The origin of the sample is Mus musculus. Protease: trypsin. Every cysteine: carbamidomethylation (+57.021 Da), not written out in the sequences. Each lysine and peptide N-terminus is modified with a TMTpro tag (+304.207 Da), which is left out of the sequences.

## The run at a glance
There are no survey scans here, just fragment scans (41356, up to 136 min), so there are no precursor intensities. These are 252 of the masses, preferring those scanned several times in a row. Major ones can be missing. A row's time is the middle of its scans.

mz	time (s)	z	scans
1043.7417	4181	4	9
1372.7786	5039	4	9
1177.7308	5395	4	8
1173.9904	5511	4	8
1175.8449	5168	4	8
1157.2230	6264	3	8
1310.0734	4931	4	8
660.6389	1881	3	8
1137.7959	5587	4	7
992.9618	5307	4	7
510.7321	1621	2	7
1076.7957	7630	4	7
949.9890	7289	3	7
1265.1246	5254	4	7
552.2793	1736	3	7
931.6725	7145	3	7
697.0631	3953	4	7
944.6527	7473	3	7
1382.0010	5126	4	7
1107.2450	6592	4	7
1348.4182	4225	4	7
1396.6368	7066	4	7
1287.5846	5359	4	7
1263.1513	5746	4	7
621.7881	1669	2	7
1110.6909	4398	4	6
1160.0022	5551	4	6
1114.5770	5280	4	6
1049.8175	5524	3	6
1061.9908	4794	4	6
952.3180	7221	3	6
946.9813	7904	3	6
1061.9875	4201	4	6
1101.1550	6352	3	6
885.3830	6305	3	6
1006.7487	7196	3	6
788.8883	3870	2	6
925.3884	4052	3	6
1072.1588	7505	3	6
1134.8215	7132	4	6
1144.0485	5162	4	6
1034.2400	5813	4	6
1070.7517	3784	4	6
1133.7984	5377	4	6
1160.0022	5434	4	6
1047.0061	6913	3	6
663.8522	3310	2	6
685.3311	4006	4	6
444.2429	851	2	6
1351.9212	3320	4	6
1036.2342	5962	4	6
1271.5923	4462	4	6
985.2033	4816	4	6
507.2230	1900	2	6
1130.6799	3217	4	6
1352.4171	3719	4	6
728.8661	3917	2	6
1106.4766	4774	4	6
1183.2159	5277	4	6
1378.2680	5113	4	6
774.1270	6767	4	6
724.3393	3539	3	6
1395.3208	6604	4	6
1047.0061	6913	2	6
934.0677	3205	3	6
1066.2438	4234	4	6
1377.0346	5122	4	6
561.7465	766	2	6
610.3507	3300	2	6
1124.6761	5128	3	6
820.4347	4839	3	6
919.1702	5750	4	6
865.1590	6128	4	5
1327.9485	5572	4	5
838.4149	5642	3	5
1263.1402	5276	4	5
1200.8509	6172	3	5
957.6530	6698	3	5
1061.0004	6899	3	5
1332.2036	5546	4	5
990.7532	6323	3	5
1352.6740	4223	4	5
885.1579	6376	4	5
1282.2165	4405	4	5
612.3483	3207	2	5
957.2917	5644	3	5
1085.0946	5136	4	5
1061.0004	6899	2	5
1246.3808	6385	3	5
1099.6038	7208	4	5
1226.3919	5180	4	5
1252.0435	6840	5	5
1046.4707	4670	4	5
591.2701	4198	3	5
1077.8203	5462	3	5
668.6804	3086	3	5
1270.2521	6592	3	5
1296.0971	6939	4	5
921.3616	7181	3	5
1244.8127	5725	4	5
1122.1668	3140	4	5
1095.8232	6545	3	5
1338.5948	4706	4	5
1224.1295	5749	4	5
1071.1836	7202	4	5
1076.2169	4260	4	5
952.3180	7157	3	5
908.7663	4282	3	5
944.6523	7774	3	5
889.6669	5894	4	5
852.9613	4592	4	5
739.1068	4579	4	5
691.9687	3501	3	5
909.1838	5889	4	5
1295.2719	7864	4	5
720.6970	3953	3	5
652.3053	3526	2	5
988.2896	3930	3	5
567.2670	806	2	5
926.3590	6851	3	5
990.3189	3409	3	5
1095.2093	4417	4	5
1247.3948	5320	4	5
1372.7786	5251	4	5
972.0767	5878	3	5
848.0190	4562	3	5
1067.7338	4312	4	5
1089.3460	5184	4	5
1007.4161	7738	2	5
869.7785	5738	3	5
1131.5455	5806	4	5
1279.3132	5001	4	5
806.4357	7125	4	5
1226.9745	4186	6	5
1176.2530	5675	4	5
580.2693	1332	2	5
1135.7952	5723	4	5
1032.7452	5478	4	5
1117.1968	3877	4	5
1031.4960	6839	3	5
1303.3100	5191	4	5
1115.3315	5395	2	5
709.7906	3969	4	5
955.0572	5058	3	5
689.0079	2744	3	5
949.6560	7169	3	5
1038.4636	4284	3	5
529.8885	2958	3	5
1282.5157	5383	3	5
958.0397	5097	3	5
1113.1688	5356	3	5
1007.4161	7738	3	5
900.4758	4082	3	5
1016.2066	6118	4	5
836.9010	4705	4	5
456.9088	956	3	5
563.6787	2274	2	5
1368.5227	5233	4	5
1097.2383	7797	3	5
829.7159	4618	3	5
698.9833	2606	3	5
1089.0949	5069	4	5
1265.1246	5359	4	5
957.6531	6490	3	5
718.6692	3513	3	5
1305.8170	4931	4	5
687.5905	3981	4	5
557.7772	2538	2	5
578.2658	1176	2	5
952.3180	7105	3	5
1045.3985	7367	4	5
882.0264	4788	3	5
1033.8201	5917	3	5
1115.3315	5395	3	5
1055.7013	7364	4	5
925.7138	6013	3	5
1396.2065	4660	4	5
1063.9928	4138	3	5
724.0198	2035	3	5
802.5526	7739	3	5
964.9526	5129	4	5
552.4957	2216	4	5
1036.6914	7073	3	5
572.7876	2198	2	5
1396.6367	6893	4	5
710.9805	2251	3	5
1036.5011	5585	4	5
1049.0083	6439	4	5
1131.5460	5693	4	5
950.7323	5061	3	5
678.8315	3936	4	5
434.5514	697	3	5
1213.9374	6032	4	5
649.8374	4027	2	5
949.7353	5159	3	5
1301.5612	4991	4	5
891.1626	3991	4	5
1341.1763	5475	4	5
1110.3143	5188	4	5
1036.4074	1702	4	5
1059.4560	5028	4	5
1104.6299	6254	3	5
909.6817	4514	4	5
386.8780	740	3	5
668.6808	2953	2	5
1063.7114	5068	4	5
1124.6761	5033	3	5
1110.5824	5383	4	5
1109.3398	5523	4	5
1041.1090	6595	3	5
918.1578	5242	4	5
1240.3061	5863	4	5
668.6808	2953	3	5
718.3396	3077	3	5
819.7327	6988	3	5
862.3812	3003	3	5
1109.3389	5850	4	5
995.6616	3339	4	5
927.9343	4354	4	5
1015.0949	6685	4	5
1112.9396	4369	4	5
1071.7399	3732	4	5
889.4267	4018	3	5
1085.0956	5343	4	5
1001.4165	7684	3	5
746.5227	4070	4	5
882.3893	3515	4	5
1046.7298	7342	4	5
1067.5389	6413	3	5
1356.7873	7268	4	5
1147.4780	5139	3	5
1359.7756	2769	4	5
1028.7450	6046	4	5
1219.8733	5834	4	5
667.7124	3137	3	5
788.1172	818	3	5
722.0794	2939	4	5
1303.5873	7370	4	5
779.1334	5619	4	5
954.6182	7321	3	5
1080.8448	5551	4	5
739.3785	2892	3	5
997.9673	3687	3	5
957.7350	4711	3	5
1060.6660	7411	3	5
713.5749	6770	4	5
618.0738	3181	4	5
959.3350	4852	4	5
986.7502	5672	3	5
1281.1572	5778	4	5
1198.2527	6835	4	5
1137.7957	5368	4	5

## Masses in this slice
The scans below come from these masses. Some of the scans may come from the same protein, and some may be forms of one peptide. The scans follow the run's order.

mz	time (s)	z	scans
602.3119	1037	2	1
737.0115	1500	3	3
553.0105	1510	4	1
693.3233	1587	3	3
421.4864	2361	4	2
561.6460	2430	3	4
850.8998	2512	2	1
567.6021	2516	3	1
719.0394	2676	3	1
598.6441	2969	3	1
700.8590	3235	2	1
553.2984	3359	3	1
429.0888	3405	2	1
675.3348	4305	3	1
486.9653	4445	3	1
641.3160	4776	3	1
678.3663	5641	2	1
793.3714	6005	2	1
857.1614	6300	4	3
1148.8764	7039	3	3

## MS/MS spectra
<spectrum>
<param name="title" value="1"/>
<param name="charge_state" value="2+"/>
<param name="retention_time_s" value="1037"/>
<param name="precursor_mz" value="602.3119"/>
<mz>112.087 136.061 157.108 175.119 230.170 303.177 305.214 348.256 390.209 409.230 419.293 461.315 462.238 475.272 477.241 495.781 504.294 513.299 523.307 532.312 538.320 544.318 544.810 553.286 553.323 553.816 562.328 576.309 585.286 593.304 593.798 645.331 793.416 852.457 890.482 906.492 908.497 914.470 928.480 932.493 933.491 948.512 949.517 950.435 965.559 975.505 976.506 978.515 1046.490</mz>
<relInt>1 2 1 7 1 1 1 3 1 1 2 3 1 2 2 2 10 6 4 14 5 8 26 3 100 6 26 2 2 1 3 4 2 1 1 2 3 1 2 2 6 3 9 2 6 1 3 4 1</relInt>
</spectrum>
Fragment ions: y1 = 175.119, y2 = 303.177, y3 = 390.209, y4 = 477.241, y5 = 576.309, b1 = 461.315, y1-H2O = 157.108, y6-H3PO4 = 645.331, precursor-H3PO4++ = 553.323, precursor-H2O++ = 593.304, precursor-NH3++ = 593.798, R-NH3 immonium = 112.087, cleaved tag = 305.214
Proposed peptide: RS[Phospho]VSSQR
Confidence: 0.99

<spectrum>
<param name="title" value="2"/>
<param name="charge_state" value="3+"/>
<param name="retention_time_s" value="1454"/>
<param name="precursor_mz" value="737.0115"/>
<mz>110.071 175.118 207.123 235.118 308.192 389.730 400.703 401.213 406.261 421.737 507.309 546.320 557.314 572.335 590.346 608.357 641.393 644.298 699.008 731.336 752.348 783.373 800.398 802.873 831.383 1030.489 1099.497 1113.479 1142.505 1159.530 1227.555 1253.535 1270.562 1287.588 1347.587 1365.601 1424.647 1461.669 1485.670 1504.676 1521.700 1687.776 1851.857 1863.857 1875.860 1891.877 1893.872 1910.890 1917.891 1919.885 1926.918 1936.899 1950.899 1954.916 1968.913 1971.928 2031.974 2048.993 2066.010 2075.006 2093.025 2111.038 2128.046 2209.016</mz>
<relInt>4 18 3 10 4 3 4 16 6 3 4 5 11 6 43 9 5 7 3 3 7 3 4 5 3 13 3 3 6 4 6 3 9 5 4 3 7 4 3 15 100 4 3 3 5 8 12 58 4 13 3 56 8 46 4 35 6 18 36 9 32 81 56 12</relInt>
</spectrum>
Fragment ions: y1 = 175.118, y3 = 401.213, y4 = 557.314, y6 = 800.398, y6++ = 400.703, y8 = 1030.489, y9 = 1159.530, y10 = 1287.588, y10++ = 644.298, y11 = 1424.647, y12 = 1521.700, b1 = 406.261, b2 = 507.309, y6-NH3 = 783.373, y9-NH3 = 1142.505, y10-NH3 = 1270.562, y12-NH3 = 1504.676, y12-H2O++ = 752.348, y13-H3PO4++ = 802.873, b3-H3PO4 = 590.346, precursor-NH3+++ = 731.336, precursor = 2209.016, H immonium = 110.071
Proposed peptide: TTT[Phospho]PHQETENERPER
Confidence: 0.99

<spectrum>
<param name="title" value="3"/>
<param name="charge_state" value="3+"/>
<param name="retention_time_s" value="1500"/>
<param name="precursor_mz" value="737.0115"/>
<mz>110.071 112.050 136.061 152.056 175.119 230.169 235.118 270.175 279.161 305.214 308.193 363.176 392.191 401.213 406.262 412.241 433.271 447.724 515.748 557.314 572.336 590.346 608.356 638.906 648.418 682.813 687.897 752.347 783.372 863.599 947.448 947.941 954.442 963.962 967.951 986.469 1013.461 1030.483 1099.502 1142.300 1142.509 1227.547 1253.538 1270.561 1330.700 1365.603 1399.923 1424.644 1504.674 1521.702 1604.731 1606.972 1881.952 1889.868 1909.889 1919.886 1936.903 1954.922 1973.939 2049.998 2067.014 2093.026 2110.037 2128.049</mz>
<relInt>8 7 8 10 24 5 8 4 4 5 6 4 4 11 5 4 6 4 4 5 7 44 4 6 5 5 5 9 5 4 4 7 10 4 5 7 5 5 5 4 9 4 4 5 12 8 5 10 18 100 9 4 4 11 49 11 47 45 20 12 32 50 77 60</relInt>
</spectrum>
Same precursor as scan 2. Shared peaks include scan 2's b1, y1, y3, y4, y8, y11 and y12.
Fragment ions: y1 = 175.119, y3 = 401.213, y4 = 557.314, y4++ = 279.161, y8 = 1030.483, y8++ = 515.748, y11 = 1424.644, y12 = 1521.702, b1 = 406.262, y6-NH3 = 783.372, y6-NH3++ = 392.191, y8-NH3 = 1013.461, y9-NH3 = 1142.509, y10-NH3 = 1270.561, y12-NH3 = 1504.674, y12-H2O++ = 752.347, y13-H3PO4 = 1604.731, b3-H3PO4 = 590.346, internal-PHQ = 363.176, H immonium = 110.071, cleaved tag = 305.214
Proposed peptide: TTT[Phospho]PHQETENERPER
Confidence: 0.75
Other possibilities: TT[Phospho]TPHQETENERPER (confidence 0.20)

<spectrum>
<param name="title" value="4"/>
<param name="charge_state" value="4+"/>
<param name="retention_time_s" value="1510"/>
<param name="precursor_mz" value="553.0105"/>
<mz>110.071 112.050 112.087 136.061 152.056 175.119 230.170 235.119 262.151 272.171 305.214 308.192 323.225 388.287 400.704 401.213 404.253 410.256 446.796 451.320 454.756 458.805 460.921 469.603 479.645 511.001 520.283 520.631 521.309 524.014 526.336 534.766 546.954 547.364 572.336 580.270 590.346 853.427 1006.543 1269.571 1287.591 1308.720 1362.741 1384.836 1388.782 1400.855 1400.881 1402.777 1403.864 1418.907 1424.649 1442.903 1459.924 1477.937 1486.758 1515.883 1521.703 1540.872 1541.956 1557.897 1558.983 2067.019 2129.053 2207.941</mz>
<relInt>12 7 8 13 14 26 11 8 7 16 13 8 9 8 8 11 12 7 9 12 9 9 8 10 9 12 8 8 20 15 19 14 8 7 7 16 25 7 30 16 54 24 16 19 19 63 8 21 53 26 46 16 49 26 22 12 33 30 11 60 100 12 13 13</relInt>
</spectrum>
Same neutral mass as scan 2, at another charge. A modification may sit on another residue here, which would move the fragments between the two sites. Shared peaks include scan 2's y1, y3, y6++, y10, y11 and y12.
Fragment ions: y1 = 175.119, y3 = 401.213, y6++ = 400.704, y9++ = 580.270, y10 = 1287.591, y11 = 1424.649, y12 = 1521.703, y10-H2O = 1269.571, b3-H3PO4 = 590.346, H immonium = 110.071, R-NH3 immonium = 112.087, cleaved tag = 305.214
Proposed peptide: T[Phospho]TTPHQETENERPER
Confidence: 0.55
Other possibilities: TTT[Phospho]PHQETENERPER (confidence 0.25); TT[Phospho]TPHQETENERPER (confidence 0.15)

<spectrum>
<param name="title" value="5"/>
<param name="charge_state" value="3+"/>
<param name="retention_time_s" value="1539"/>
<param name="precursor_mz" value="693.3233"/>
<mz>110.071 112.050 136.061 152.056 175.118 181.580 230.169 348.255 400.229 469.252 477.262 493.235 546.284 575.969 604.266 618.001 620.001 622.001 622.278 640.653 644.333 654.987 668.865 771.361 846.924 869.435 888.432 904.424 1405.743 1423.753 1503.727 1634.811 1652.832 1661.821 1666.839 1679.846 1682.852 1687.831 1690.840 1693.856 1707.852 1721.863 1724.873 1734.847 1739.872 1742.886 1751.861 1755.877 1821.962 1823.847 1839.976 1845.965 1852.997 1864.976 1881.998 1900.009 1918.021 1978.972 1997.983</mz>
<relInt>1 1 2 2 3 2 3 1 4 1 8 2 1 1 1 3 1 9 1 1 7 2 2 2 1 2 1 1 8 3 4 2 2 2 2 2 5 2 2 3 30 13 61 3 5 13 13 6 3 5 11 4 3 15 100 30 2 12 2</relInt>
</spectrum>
Fragment ions: y1 = 175.118, y5 = 493.235, y6 = 622.278, b2 = 477.262, y6-H2O = 604.266, y9-H3PO4 = 904.424, y10-H3PO4++ = 668.865, y11-H3PO4 = 1503.727, b3-H3PO4 = 546.284, b10-H3PO4 = 1661.821
Proposed peptide: GDS[Phospho]KGS[Phospho]RESSGSR
Confidence: 0.90

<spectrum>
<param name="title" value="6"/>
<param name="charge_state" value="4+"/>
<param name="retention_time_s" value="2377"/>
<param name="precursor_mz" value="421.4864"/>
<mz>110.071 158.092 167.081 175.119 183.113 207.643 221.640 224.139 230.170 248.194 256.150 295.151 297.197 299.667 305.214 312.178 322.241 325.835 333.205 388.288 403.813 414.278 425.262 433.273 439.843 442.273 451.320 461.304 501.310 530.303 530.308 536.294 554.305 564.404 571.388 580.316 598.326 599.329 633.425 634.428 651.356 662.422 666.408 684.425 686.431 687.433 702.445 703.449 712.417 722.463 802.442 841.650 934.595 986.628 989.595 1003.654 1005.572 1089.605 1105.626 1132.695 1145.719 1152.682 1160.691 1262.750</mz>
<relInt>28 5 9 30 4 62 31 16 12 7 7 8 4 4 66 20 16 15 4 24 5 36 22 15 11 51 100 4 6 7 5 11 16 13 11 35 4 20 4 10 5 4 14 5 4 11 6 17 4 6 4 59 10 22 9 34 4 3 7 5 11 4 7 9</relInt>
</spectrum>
Fragment ions: y1 = 175.119, y2 = 312.178, y3 = 425.262, y4 = 554.305, y5 = 651.356, b1 = 433.273, y1-NH3 = 158.092, y2-NH3 = 295.151, y4-H2O = 536.294, y7-H3PO4 = 1152.682, b3-H3PO4 = 934.595, b5-H3PO4 = 1160.691, H immonium = 110.071, cleaved tag = 305.214
Proposed peptide: QKS[Phospho]PEIHR
Confidence: 0.99

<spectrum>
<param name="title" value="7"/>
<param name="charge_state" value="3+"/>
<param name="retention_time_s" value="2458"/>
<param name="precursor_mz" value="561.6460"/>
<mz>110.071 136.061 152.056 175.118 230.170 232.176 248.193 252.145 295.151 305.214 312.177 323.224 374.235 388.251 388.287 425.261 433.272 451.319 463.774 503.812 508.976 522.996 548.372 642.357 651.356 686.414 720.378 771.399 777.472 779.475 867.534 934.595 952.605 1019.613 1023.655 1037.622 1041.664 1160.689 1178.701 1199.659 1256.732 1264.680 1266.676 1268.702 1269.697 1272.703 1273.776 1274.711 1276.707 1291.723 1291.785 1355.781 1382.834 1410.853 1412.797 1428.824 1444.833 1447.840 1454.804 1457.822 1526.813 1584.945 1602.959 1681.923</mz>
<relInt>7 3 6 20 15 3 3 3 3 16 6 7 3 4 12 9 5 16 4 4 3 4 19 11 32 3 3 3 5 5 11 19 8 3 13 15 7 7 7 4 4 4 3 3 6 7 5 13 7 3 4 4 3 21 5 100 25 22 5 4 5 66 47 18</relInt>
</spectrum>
The same neutral mass as scan 6, at another charge. Shared peaks include that scan's b1, y1, y2, y3 and y5.
Fragment ions: y1 = 175.118, y2 = 312.177, y3 = 425.261, y5 = 651.356, b1 = 433.272, y2-NH3 = 295.151, y6-H3PO4 = 720.378, b3-H3PO4 = 934.595, b5-H3PO4 = 1160.689, b6-H3PO4 = 1273.776, H immonium = 110.071, cleaved tag = 305.214
Proposed peptide: QKS[Phospho]PEIHR
Confidence: 0.99

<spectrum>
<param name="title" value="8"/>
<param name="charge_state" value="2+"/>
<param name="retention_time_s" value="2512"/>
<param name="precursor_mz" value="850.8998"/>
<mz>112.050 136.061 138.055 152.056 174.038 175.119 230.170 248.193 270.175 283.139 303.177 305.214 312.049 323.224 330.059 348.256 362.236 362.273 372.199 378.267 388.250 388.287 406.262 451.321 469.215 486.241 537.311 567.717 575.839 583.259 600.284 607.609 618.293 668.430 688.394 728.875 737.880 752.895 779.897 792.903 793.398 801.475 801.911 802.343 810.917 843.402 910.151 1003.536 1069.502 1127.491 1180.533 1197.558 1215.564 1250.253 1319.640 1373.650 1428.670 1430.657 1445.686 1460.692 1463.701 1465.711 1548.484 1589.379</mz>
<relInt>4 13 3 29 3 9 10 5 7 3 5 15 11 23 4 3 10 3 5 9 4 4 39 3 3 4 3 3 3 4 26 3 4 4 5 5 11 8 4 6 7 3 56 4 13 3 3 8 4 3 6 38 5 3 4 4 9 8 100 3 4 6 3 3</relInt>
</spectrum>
Fragment ions: y2 = 303.177, b1 = 406.262, b4 = 688.394, b5 = 801.475, b7 = 1003.536, y3-H3PO4 = 372.199, y4-H3PO4 = 486.241, y5-H3PO4 = 600.284, y7-H3PO4 = 802.343, y11-H3PO4 = 1197.558, b11-H3PO4++ = 728.875, a1 = 378.267, precursor-H3PO4++ = 801.911, internal-PGQ = 283.139, cleaved tag = 305.214
Proposed peptide: TPGQLSDNNS[Phospho]RQ
Confidence: 0.99

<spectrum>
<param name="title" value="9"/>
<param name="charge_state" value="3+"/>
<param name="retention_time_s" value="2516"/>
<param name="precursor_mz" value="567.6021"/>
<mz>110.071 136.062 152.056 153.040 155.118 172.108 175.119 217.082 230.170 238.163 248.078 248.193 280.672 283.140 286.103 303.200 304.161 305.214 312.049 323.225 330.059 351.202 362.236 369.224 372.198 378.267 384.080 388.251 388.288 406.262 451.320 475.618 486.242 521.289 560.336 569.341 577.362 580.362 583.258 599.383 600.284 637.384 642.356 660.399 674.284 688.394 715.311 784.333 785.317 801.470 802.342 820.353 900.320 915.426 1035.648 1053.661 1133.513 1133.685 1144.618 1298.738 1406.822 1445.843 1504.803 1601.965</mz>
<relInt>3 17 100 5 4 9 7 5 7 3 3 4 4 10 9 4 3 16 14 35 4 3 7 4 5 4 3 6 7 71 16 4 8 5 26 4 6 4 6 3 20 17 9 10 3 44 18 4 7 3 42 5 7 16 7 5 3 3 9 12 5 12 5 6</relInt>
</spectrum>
Fragment ions: y7 = 900.320, b1 = 406.262, b3 = 560.336, b4 = 688.394, y3-H3PO4 = 372.198, y4-H3PO4 = 486.242, y5-H3PO4 = 600.284, y6-H3PO4 = 715.311, y7-H3PO4 = 802.342, y8-H3PO4 = 915.426, a1 = 378.267, a4 = 660.399, internal-PGQ = 283.140, cleaved tag = 305.214
Proposed peptide: TPGQLSDNNS[Phospho]RQ
Confidence: 0.99

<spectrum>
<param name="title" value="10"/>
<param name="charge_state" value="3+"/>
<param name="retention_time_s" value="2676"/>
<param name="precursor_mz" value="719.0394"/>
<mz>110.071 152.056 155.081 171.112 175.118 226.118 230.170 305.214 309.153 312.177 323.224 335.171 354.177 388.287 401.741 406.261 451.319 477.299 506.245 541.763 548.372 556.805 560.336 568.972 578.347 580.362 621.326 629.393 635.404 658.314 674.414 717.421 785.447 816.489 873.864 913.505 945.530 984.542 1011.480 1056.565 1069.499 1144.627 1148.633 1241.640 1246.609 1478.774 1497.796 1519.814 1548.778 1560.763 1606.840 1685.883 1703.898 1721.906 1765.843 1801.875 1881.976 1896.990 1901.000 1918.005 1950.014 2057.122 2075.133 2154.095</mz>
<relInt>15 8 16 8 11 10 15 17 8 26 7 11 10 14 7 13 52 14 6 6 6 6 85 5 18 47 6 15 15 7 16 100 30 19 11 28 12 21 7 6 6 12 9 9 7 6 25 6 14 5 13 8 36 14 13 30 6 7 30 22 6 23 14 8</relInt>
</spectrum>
Fragment ions: y1 = 451.319, y2 = 580.362, y3 = 717.421, y4 = 816.489, y5 = 945.530, y7 = 1144.627, y10 = 1497.796, b1 = 406.261, b2 = 477.299, b3 = 658.314, b6 = 1011.480, y6-NH3 = 1056.565, b3-H3PO4 = 560.336, b5-H3PO4 = 785.447, b6-H3PO4 = 913.505, b7-H3PO4 = 984.542, b9-H3PO4 = 1241.640, internal-PQ = 226.118, internal-PQQ = 354.177, H immonium = 110.071, cleaved tag = 305.214
Proposed peptide: TAT[Phospho]PQQAQEVHEK
Confidence: 0.99

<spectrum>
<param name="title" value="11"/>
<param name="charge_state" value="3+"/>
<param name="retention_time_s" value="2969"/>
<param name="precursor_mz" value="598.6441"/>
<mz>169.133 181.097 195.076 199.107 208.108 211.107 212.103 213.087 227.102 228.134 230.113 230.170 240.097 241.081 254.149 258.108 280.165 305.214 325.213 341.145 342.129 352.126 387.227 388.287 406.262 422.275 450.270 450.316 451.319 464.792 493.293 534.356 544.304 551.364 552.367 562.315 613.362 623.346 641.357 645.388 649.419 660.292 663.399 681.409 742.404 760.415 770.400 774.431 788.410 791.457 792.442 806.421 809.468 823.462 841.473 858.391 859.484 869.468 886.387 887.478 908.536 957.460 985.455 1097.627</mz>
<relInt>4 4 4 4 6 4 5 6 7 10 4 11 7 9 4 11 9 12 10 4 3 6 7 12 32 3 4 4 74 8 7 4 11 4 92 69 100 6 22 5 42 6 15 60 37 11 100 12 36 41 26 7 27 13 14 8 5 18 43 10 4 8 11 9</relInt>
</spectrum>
Fragment ions: y1 = 451.319, y2 = 552.367, y3 = 681.409, y4 = 809.468, y5 = 908.536, b1 = 406.262, b2 = 493.293, b3 = 660.292, b5 = 886.387, b6 = 985.455, y2-H2O = 534.356, y3-H2O = 663.399, y4-H2O = 791.457, y4-NH3 = 792.442, b3-H3PO4 = 562.315, b5-H3PO4 = 788.410, b6-H3PO4 = 887.478, a5 = 858.391, a6 = 957.460, internal-PE-CO = 199.107, internal-PE = 227.102, internal-VQ = 228.134, internal-QE-CO = 230.113, internal-QE-H2O = 240.097, internal-QE = 258.108, cleaved tag = 305.214
Proposed peptide: TSS[Phospho]PEVQETK
Confidence: 0.98

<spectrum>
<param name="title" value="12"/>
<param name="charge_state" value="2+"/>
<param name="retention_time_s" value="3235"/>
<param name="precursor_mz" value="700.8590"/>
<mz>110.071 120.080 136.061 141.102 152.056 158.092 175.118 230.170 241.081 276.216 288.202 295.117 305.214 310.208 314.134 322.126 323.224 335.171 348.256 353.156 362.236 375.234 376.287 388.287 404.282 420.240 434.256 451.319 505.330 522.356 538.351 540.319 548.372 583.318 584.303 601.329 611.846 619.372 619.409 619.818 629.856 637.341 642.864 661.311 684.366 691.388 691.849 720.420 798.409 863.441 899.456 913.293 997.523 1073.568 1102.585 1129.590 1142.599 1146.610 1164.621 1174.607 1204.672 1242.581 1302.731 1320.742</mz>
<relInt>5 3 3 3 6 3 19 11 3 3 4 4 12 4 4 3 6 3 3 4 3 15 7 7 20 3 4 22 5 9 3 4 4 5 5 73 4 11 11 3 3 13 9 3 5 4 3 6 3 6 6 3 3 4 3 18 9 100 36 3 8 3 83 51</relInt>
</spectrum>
Fragment ions: y1 = 175.118, y2 = 288.202, y3 = 375.234, y5 = 601.329, b1 = 404.282, b2 = 505.330, b3 = 619.372, y1-NH3 = 158.092, y5-H2O = 583.318, y5-NH3 = 584.303, y6-H3PO4 = 684.366, y7-H3PO4 = 798.409, y8-H3PO4 = 899.456, a1 = 376.287, precursor-H2O++ = 691.849, internal-PES = 314.134, cleaved tag = 305.214
Proposed peptide: VTNT[Phospho]PESLR
Confidence: 0.99

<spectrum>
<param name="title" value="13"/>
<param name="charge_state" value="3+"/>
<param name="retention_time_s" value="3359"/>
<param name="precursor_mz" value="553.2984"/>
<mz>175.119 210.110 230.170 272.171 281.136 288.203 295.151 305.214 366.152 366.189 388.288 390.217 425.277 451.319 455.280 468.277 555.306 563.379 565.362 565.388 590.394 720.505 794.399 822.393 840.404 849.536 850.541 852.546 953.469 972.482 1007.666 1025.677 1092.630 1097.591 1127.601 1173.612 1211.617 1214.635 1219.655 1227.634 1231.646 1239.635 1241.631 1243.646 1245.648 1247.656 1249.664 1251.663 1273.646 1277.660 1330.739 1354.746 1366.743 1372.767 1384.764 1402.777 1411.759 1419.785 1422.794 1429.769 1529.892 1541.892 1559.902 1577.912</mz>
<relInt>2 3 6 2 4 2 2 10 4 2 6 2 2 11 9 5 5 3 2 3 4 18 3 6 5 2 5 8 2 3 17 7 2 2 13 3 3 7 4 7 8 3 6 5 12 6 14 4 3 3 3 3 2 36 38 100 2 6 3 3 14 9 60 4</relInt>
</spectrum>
Fragment ions: y1 = 451.319, y3 = 720.505, y4++ = 425.277, b1 = 468.277, b2 = 555.306, y2-NH3 = 590.394, y7-H3PO4 = 1092.630, b5-H3PO4 = 840.404, cleaved tag = 305.214
Proposed peptide: YSSS[Phospho]EIRK
Confidence: 0.45
Other possibilities: YSS[Phospho]SEIRK (confidence 0.40)

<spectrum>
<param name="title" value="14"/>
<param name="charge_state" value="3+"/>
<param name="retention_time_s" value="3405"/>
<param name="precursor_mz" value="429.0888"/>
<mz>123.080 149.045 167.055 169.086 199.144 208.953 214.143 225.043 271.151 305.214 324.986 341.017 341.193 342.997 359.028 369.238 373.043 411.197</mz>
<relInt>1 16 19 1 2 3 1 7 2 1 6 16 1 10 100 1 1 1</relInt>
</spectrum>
Fragment ions: none made
Proposed peptide: unidentified

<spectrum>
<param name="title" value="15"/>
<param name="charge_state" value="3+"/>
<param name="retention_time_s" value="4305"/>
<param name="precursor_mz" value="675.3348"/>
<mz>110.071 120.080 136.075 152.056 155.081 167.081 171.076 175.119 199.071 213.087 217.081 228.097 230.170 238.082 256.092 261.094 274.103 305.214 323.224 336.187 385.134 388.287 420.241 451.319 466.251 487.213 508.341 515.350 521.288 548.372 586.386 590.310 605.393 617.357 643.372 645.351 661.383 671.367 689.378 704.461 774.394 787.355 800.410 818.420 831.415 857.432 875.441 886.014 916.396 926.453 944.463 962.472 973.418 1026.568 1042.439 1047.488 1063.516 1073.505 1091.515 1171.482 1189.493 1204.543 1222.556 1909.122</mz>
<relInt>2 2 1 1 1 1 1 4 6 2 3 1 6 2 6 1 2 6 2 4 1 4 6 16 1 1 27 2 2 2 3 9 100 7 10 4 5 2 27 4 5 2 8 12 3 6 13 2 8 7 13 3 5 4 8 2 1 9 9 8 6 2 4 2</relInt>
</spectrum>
Fragment ions: y1 = 451.319, y2 = 508.341, y3 = 605.393, y4 = 704.461, b1 = 420.241, b2 = 521.288, b4 = 787.355, b5 = 916.396, b6 = 973.418, b8 = 1189.493, b3-H3PO4 = 590.310, b4-H3PO4 = 689.378, b5-H3PO4 = 818.420, b6-H3PO4 = 875.441, b7-H3PO4 = 962.472, b7-H2O = 1042.439, b8-H3PO4 = 1091.515, b8-H2O = 1171.482, b9-H3PO4 = 1222.556, internal-PG = 155.081, internal-SE-H2O = 199.071, internal-SE = 217.081, internal-EGS-H2O = 256.092, internal-EGS = 274.103, cleaved tag = 305.214
Proposed peptide: DTS[Phospho]VEGSEMVPGK
Confidence: 0.98

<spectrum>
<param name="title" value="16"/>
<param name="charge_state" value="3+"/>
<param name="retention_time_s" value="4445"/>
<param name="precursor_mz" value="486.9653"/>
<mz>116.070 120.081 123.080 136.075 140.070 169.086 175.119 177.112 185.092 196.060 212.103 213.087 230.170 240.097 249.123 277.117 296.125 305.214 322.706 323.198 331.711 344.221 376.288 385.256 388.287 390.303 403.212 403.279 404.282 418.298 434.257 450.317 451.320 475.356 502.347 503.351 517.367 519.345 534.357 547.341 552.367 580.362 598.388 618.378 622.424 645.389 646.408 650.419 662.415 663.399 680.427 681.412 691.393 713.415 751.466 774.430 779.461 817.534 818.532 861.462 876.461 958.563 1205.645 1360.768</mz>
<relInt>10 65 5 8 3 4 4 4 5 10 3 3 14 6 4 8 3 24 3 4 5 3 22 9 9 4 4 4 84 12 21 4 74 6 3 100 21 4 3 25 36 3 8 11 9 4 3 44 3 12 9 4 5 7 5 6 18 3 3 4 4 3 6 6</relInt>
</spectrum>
Fragment ions: y1 = 451.320, y2 = 552.367, y3 = 680.427, b1 = 404.282, b2 = 503.351, b3 = 650.419, b4 = 779.461, y2-H2O = 534.357, y3-H2O = 662.415, y3-NH3 = 663.399, y3-H2O++ = 331.711, a1 = 376.288, a2 = 475.356, a3 = 622.424, a4 = 751.466, internal-FE-CO = 249.123, internal-FE = 277.117, F immonium = 120.081, cleaved tag = 305.214
Proposed peptide: VVFEQTK
Confidence: 0.99

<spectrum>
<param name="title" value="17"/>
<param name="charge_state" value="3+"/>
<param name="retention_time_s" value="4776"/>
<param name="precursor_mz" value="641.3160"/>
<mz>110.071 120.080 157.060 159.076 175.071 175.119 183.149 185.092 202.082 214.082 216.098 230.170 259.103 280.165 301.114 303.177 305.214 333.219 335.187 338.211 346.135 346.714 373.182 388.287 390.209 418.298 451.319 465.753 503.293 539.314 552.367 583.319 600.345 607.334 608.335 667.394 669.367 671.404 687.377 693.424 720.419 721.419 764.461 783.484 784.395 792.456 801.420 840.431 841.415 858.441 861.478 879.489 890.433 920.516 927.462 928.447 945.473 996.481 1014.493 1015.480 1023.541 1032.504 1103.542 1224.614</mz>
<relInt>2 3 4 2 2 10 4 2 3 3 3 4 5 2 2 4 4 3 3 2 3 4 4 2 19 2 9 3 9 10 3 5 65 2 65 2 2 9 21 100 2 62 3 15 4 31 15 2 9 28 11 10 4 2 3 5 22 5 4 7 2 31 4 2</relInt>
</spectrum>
Fragment ions: y1 = 175.119, y2 = 303.177, y3 = 390.209, y4 = 503.293, y5 = 600.345, y6 = 687.377, y7 = 801.420, y8 = 858.441, y9 = 945.473, y10 = 1032.504, y11 = 1103.542, b2 = 539.314, b5 = 890.433, y3-NH3 = 373.182, y5-NH3 = 583.319, y6-H2O = 669.367, y6-H2O++ = 335.187, y7-NH3 = 784.395, y8-H2O = 840.431, y8-NH3 = 841.415, y9-H2O = 927.462, y9-NH3 = 928.447, y10-H2O = 1014.493, y10-NH3 = 1015.480, b3-H3PO4 = 608.335, b4-H3PO4 = 721.419, b5-H3PO4 = 792.456, b6-H3PO4 = 879.489, b8-H3PO4 = 1023.541, b10-H3PO4 = 1224.614, internal-SS-H2O = 157.060, internal-AS = 159.076, internal-SS = 175.071, internal-SP = 185.092, internal-NS = 202.082, internal-SQ = 216.098, internal-SGN = 259.103, internal-SSGN = 346.135, F immonium = 120.080, cleaved tag = 305.214
Proposed peptide: SFS[Phospho]LASSGNSPISQR
Confidence: 0.98

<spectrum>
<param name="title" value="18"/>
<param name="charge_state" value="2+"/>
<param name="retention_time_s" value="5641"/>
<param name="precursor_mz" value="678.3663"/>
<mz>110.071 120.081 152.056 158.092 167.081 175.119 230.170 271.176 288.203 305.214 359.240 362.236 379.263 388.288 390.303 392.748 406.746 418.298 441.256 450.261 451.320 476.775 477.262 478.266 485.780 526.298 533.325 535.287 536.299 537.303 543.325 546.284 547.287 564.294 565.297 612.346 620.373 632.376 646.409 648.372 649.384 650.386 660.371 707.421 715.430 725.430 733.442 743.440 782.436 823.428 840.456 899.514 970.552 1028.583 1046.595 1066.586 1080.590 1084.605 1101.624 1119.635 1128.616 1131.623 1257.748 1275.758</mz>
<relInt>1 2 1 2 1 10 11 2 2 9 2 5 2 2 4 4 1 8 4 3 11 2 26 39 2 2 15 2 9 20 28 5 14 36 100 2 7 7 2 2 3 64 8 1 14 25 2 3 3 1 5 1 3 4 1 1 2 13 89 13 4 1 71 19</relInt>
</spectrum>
Fragment ions: y1 = 175.119, y2 = 288.203, y3 = 359.240, y5 = 543.325, b1 = 418.298, b2 = 533.325, b3 = 646.409, y1-NH3 = 158.092, y2-NH3 = 271.176, y5-NH3 = 526.298, y6-H3PO4 = 612.346, y7-H3PO4 = 725.430, y8-H3PO4 = 840.456, b4-H3PO4 = 715.430, b6-H3PO4 = 899.514, b7-H3PO4 = 970.552, a1 = 390.303, cleaved tag = 305.214
Proposed peptide: IDIS[Phospho]PSALR
Confidence: 0.99

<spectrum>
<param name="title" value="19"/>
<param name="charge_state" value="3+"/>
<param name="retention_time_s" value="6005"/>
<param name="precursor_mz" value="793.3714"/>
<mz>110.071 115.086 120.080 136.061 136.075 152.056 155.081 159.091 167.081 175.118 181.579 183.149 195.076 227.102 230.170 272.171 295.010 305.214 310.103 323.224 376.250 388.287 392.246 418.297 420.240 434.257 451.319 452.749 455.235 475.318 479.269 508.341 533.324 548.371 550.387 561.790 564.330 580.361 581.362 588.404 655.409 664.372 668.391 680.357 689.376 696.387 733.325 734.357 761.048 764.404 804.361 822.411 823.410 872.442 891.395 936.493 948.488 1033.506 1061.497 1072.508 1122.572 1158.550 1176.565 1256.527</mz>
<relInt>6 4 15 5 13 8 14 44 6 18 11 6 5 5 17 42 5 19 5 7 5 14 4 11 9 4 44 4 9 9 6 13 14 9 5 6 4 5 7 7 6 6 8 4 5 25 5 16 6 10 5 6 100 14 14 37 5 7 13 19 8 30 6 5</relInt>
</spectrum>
Fragment ions: y1 = 175.118, y2 = 272.171, y11 = 1256.527, b1 = 392.246, b3 = 564.330, b6 = 823.410, b7 = 936.493, b8 = 1122.572, y4-H3PO4 = 455.235, y6-H3PO4 = 733.325, y7-H3PO4 = 804.361, y8-H3PO4 = 891.395, y10-H3PO4 = 1061.497, y11-H3PO4 = 1158.550, internal-PG = 155.081, Y immonium = 136.075, W immonium = 159.091, cleaved tag = 305.214
Proposed peptide: SATSGDIWPGLSAYDNS[Phospho]PR
Confidence: 0.99

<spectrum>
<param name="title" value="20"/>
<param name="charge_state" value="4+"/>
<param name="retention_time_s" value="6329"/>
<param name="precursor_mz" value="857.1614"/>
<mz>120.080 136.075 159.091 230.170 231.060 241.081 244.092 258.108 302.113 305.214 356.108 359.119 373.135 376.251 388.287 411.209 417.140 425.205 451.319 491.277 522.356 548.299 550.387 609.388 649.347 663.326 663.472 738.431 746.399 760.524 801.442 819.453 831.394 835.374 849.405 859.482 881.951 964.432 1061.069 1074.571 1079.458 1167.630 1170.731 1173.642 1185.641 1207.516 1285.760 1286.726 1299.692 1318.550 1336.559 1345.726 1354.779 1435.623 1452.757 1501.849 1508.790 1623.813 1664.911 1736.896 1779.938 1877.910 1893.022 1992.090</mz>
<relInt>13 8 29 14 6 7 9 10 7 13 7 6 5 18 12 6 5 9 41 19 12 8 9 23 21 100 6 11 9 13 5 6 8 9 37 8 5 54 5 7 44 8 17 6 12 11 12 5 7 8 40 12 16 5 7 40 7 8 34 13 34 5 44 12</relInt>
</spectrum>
Fragment ions: y1 = 451.319, y2 = 522.356, y3 = 609.388, y4 = 738.431, y5 = 1170.731, y6 = 1285.760, y7 = 1452.757, y9++ = 881.951, y10 = 1877.910, b1 = 376.251, b2 = 491.277, b3 = 548.299, b4 = 663.326, b5 = 849.405, b6 = 964.432, b7 = 1079.458, b8 = 1207.516, b9 = 1336.559, b10 = 1435.623, y7-H3PO4 = 1354.779, y8-H3PO4 = 1501.849, y9-H3PO4 = 1664.911, y10-H3PO4 = 1779.938, y11-H3PO4 = 1893.022, y12-H3PO4 = 1992.090, y13-H3PO4++ = 1061.069, b5-H2O = 831.394, b9-H2O = 1318.550, internal-DD = 231.060, internal-DQ = 244.092, internal-QE = 258.108, internal-DW = 302.113, internal-DDQ = 359.119, internal-DQE = 373.135, internal-DWD = 417.140, F immonium = 120.080, Y immonium = 136.075, W immonium = 159.091, cleaved tag = 305.214
Proposed peptide: ADGDWDDQEVLDYFS[Phospho]DKESAK
Confidence: 0.99

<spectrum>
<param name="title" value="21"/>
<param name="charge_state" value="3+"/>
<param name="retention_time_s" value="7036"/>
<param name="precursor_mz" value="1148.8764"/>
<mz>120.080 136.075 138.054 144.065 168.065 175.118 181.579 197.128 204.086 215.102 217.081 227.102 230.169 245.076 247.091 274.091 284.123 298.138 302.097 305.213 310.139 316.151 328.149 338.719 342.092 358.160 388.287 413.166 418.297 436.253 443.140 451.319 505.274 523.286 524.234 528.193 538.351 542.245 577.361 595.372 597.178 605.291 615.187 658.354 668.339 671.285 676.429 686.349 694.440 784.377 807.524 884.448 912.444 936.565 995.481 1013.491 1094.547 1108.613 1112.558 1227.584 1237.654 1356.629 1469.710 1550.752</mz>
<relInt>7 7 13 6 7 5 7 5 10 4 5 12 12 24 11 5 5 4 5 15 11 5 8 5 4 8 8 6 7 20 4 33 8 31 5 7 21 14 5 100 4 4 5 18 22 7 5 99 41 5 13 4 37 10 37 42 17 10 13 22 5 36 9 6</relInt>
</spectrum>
Fragment ions: y1 = 451.319, y2 = 538.351, y3 = 595.372, y4 = 694.440, y5 = 807.524, y6 = 936.565, y8 = 1108.613, y9 = 1237.654, b1 = 436.253, b2 = 523.286, b3 = 686.349, b5 = 912.444, b6 = 1013.491, b7 = 1112.558, b8 = 1227.584, b9 = 1356.629, b10 = 1469.710, y3-H2O = 577.361, y4-H2O = 676.429, y4-H2O++ = 338.719, y12-H3PO4 = 1550.752, b2-H2O = 505.274, b3-H2O = 668.339, b6-H2O = 995.481, b7-H2O = 1094.547, a3 = 658.354, a5 = 884.448, internal-VD = 215.102, internal-DE-CO = 217.081, internal-PE = 227.102, internal-DE = 245.076, internal-TVD-H2O = 298.138, internal-DEG = 302.097, internal-PET-H2O = 310.139, internal-TVD = 316.151, internal-PET = 328.149, internal-DEI = 358.160, internal-PETVD = 542.245, internal-PETVDE = 671.285, Y immonium = 136.075, cleaved tag = 305.213
Proposed peptide: MSYPETVDEILDVS[Phospho]EDEGDELVGSK
Confidence: 0.99

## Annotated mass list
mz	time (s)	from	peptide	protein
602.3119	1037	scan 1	RS[Phospho]VSSQR	Bclaf1
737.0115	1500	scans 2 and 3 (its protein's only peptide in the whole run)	TTT[Phospho]PHQETENERPER	Mdn1 (rests on one peptide)
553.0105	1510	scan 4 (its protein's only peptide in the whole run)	T[Phospho]TTPHQETENERPER (site uncertain)	Mdn1 (rests on one peptide)
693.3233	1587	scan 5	GDS[Phospho]KGS[Phospho]RESSGSR	Bclaf1
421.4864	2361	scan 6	QKS[Phospho]PEIHR	Bclaf1
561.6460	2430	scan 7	QKS[Phospho]PEIHR	Bclaf1
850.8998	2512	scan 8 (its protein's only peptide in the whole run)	TPGQLSDNNS[Phospho]RQ	Vps26b (rests on one peptide)
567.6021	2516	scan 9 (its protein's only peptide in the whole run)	TPGQLSDNNS[Phospho]RQ	Vps26b (rests on one peptide)
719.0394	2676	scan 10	TAT[Phospho]PQQAQEVHEK	Tpi1
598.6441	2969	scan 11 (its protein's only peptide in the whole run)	TSS[Phospho]PEVQETK	Ercc4 (rests on one peptide)
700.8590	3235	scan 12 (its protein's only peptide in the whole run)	VTNT[Phospho]PESLR	Adam19 (rests on one peptide)
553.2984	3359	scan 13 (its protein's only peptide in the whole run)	YSSS[Phospho]EIRK (site uncertain)	Dock8 (rests on one peptide)
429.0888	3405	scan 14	not assigned	-
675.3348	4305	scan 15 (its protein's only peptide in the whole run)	DTS[Phospho]VEGSEMVPGK	Rcc1 (rests on one peptide)
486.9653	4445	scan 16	VVFEQTK	Tpi1
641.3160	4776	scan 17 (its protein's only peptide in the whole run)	SFS[Phospho]LASSGNSPISQR	Osbpl11 (rests on one peptide)
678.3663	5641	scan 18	IDIS[Phospho]PSALR	Bclaf1
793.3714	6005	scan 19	SATSGDIWPGLSAYDNS[Phospho]PR	Bclaf1
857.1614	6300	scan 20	ADGDWDDQEVLDYFS[Phospho]DKESAK	Bclaf1
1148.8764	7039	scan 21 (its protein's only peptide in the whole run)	MSYPETVDEILDVS[Phospho]EDEGDELVGSK	Ank1 (rests on one peptide)

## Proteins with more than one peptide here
- Scans 1, 5, 6, 7, 18, 19 and 20: 6 peptides of Bcl-2-associated transcription factor 1 (Bclaf1, Q8K019). These scans cover residues 118-124, 205-223, 369-389, 644-651, 653-661 and 707-719 of its 919 residues.
- Scans 10 and 16: 2 peptides of Triosephosphate isomerase (Tpi1, P17751). These scans cover residues 143-149 and 176-188 of its 249 residues.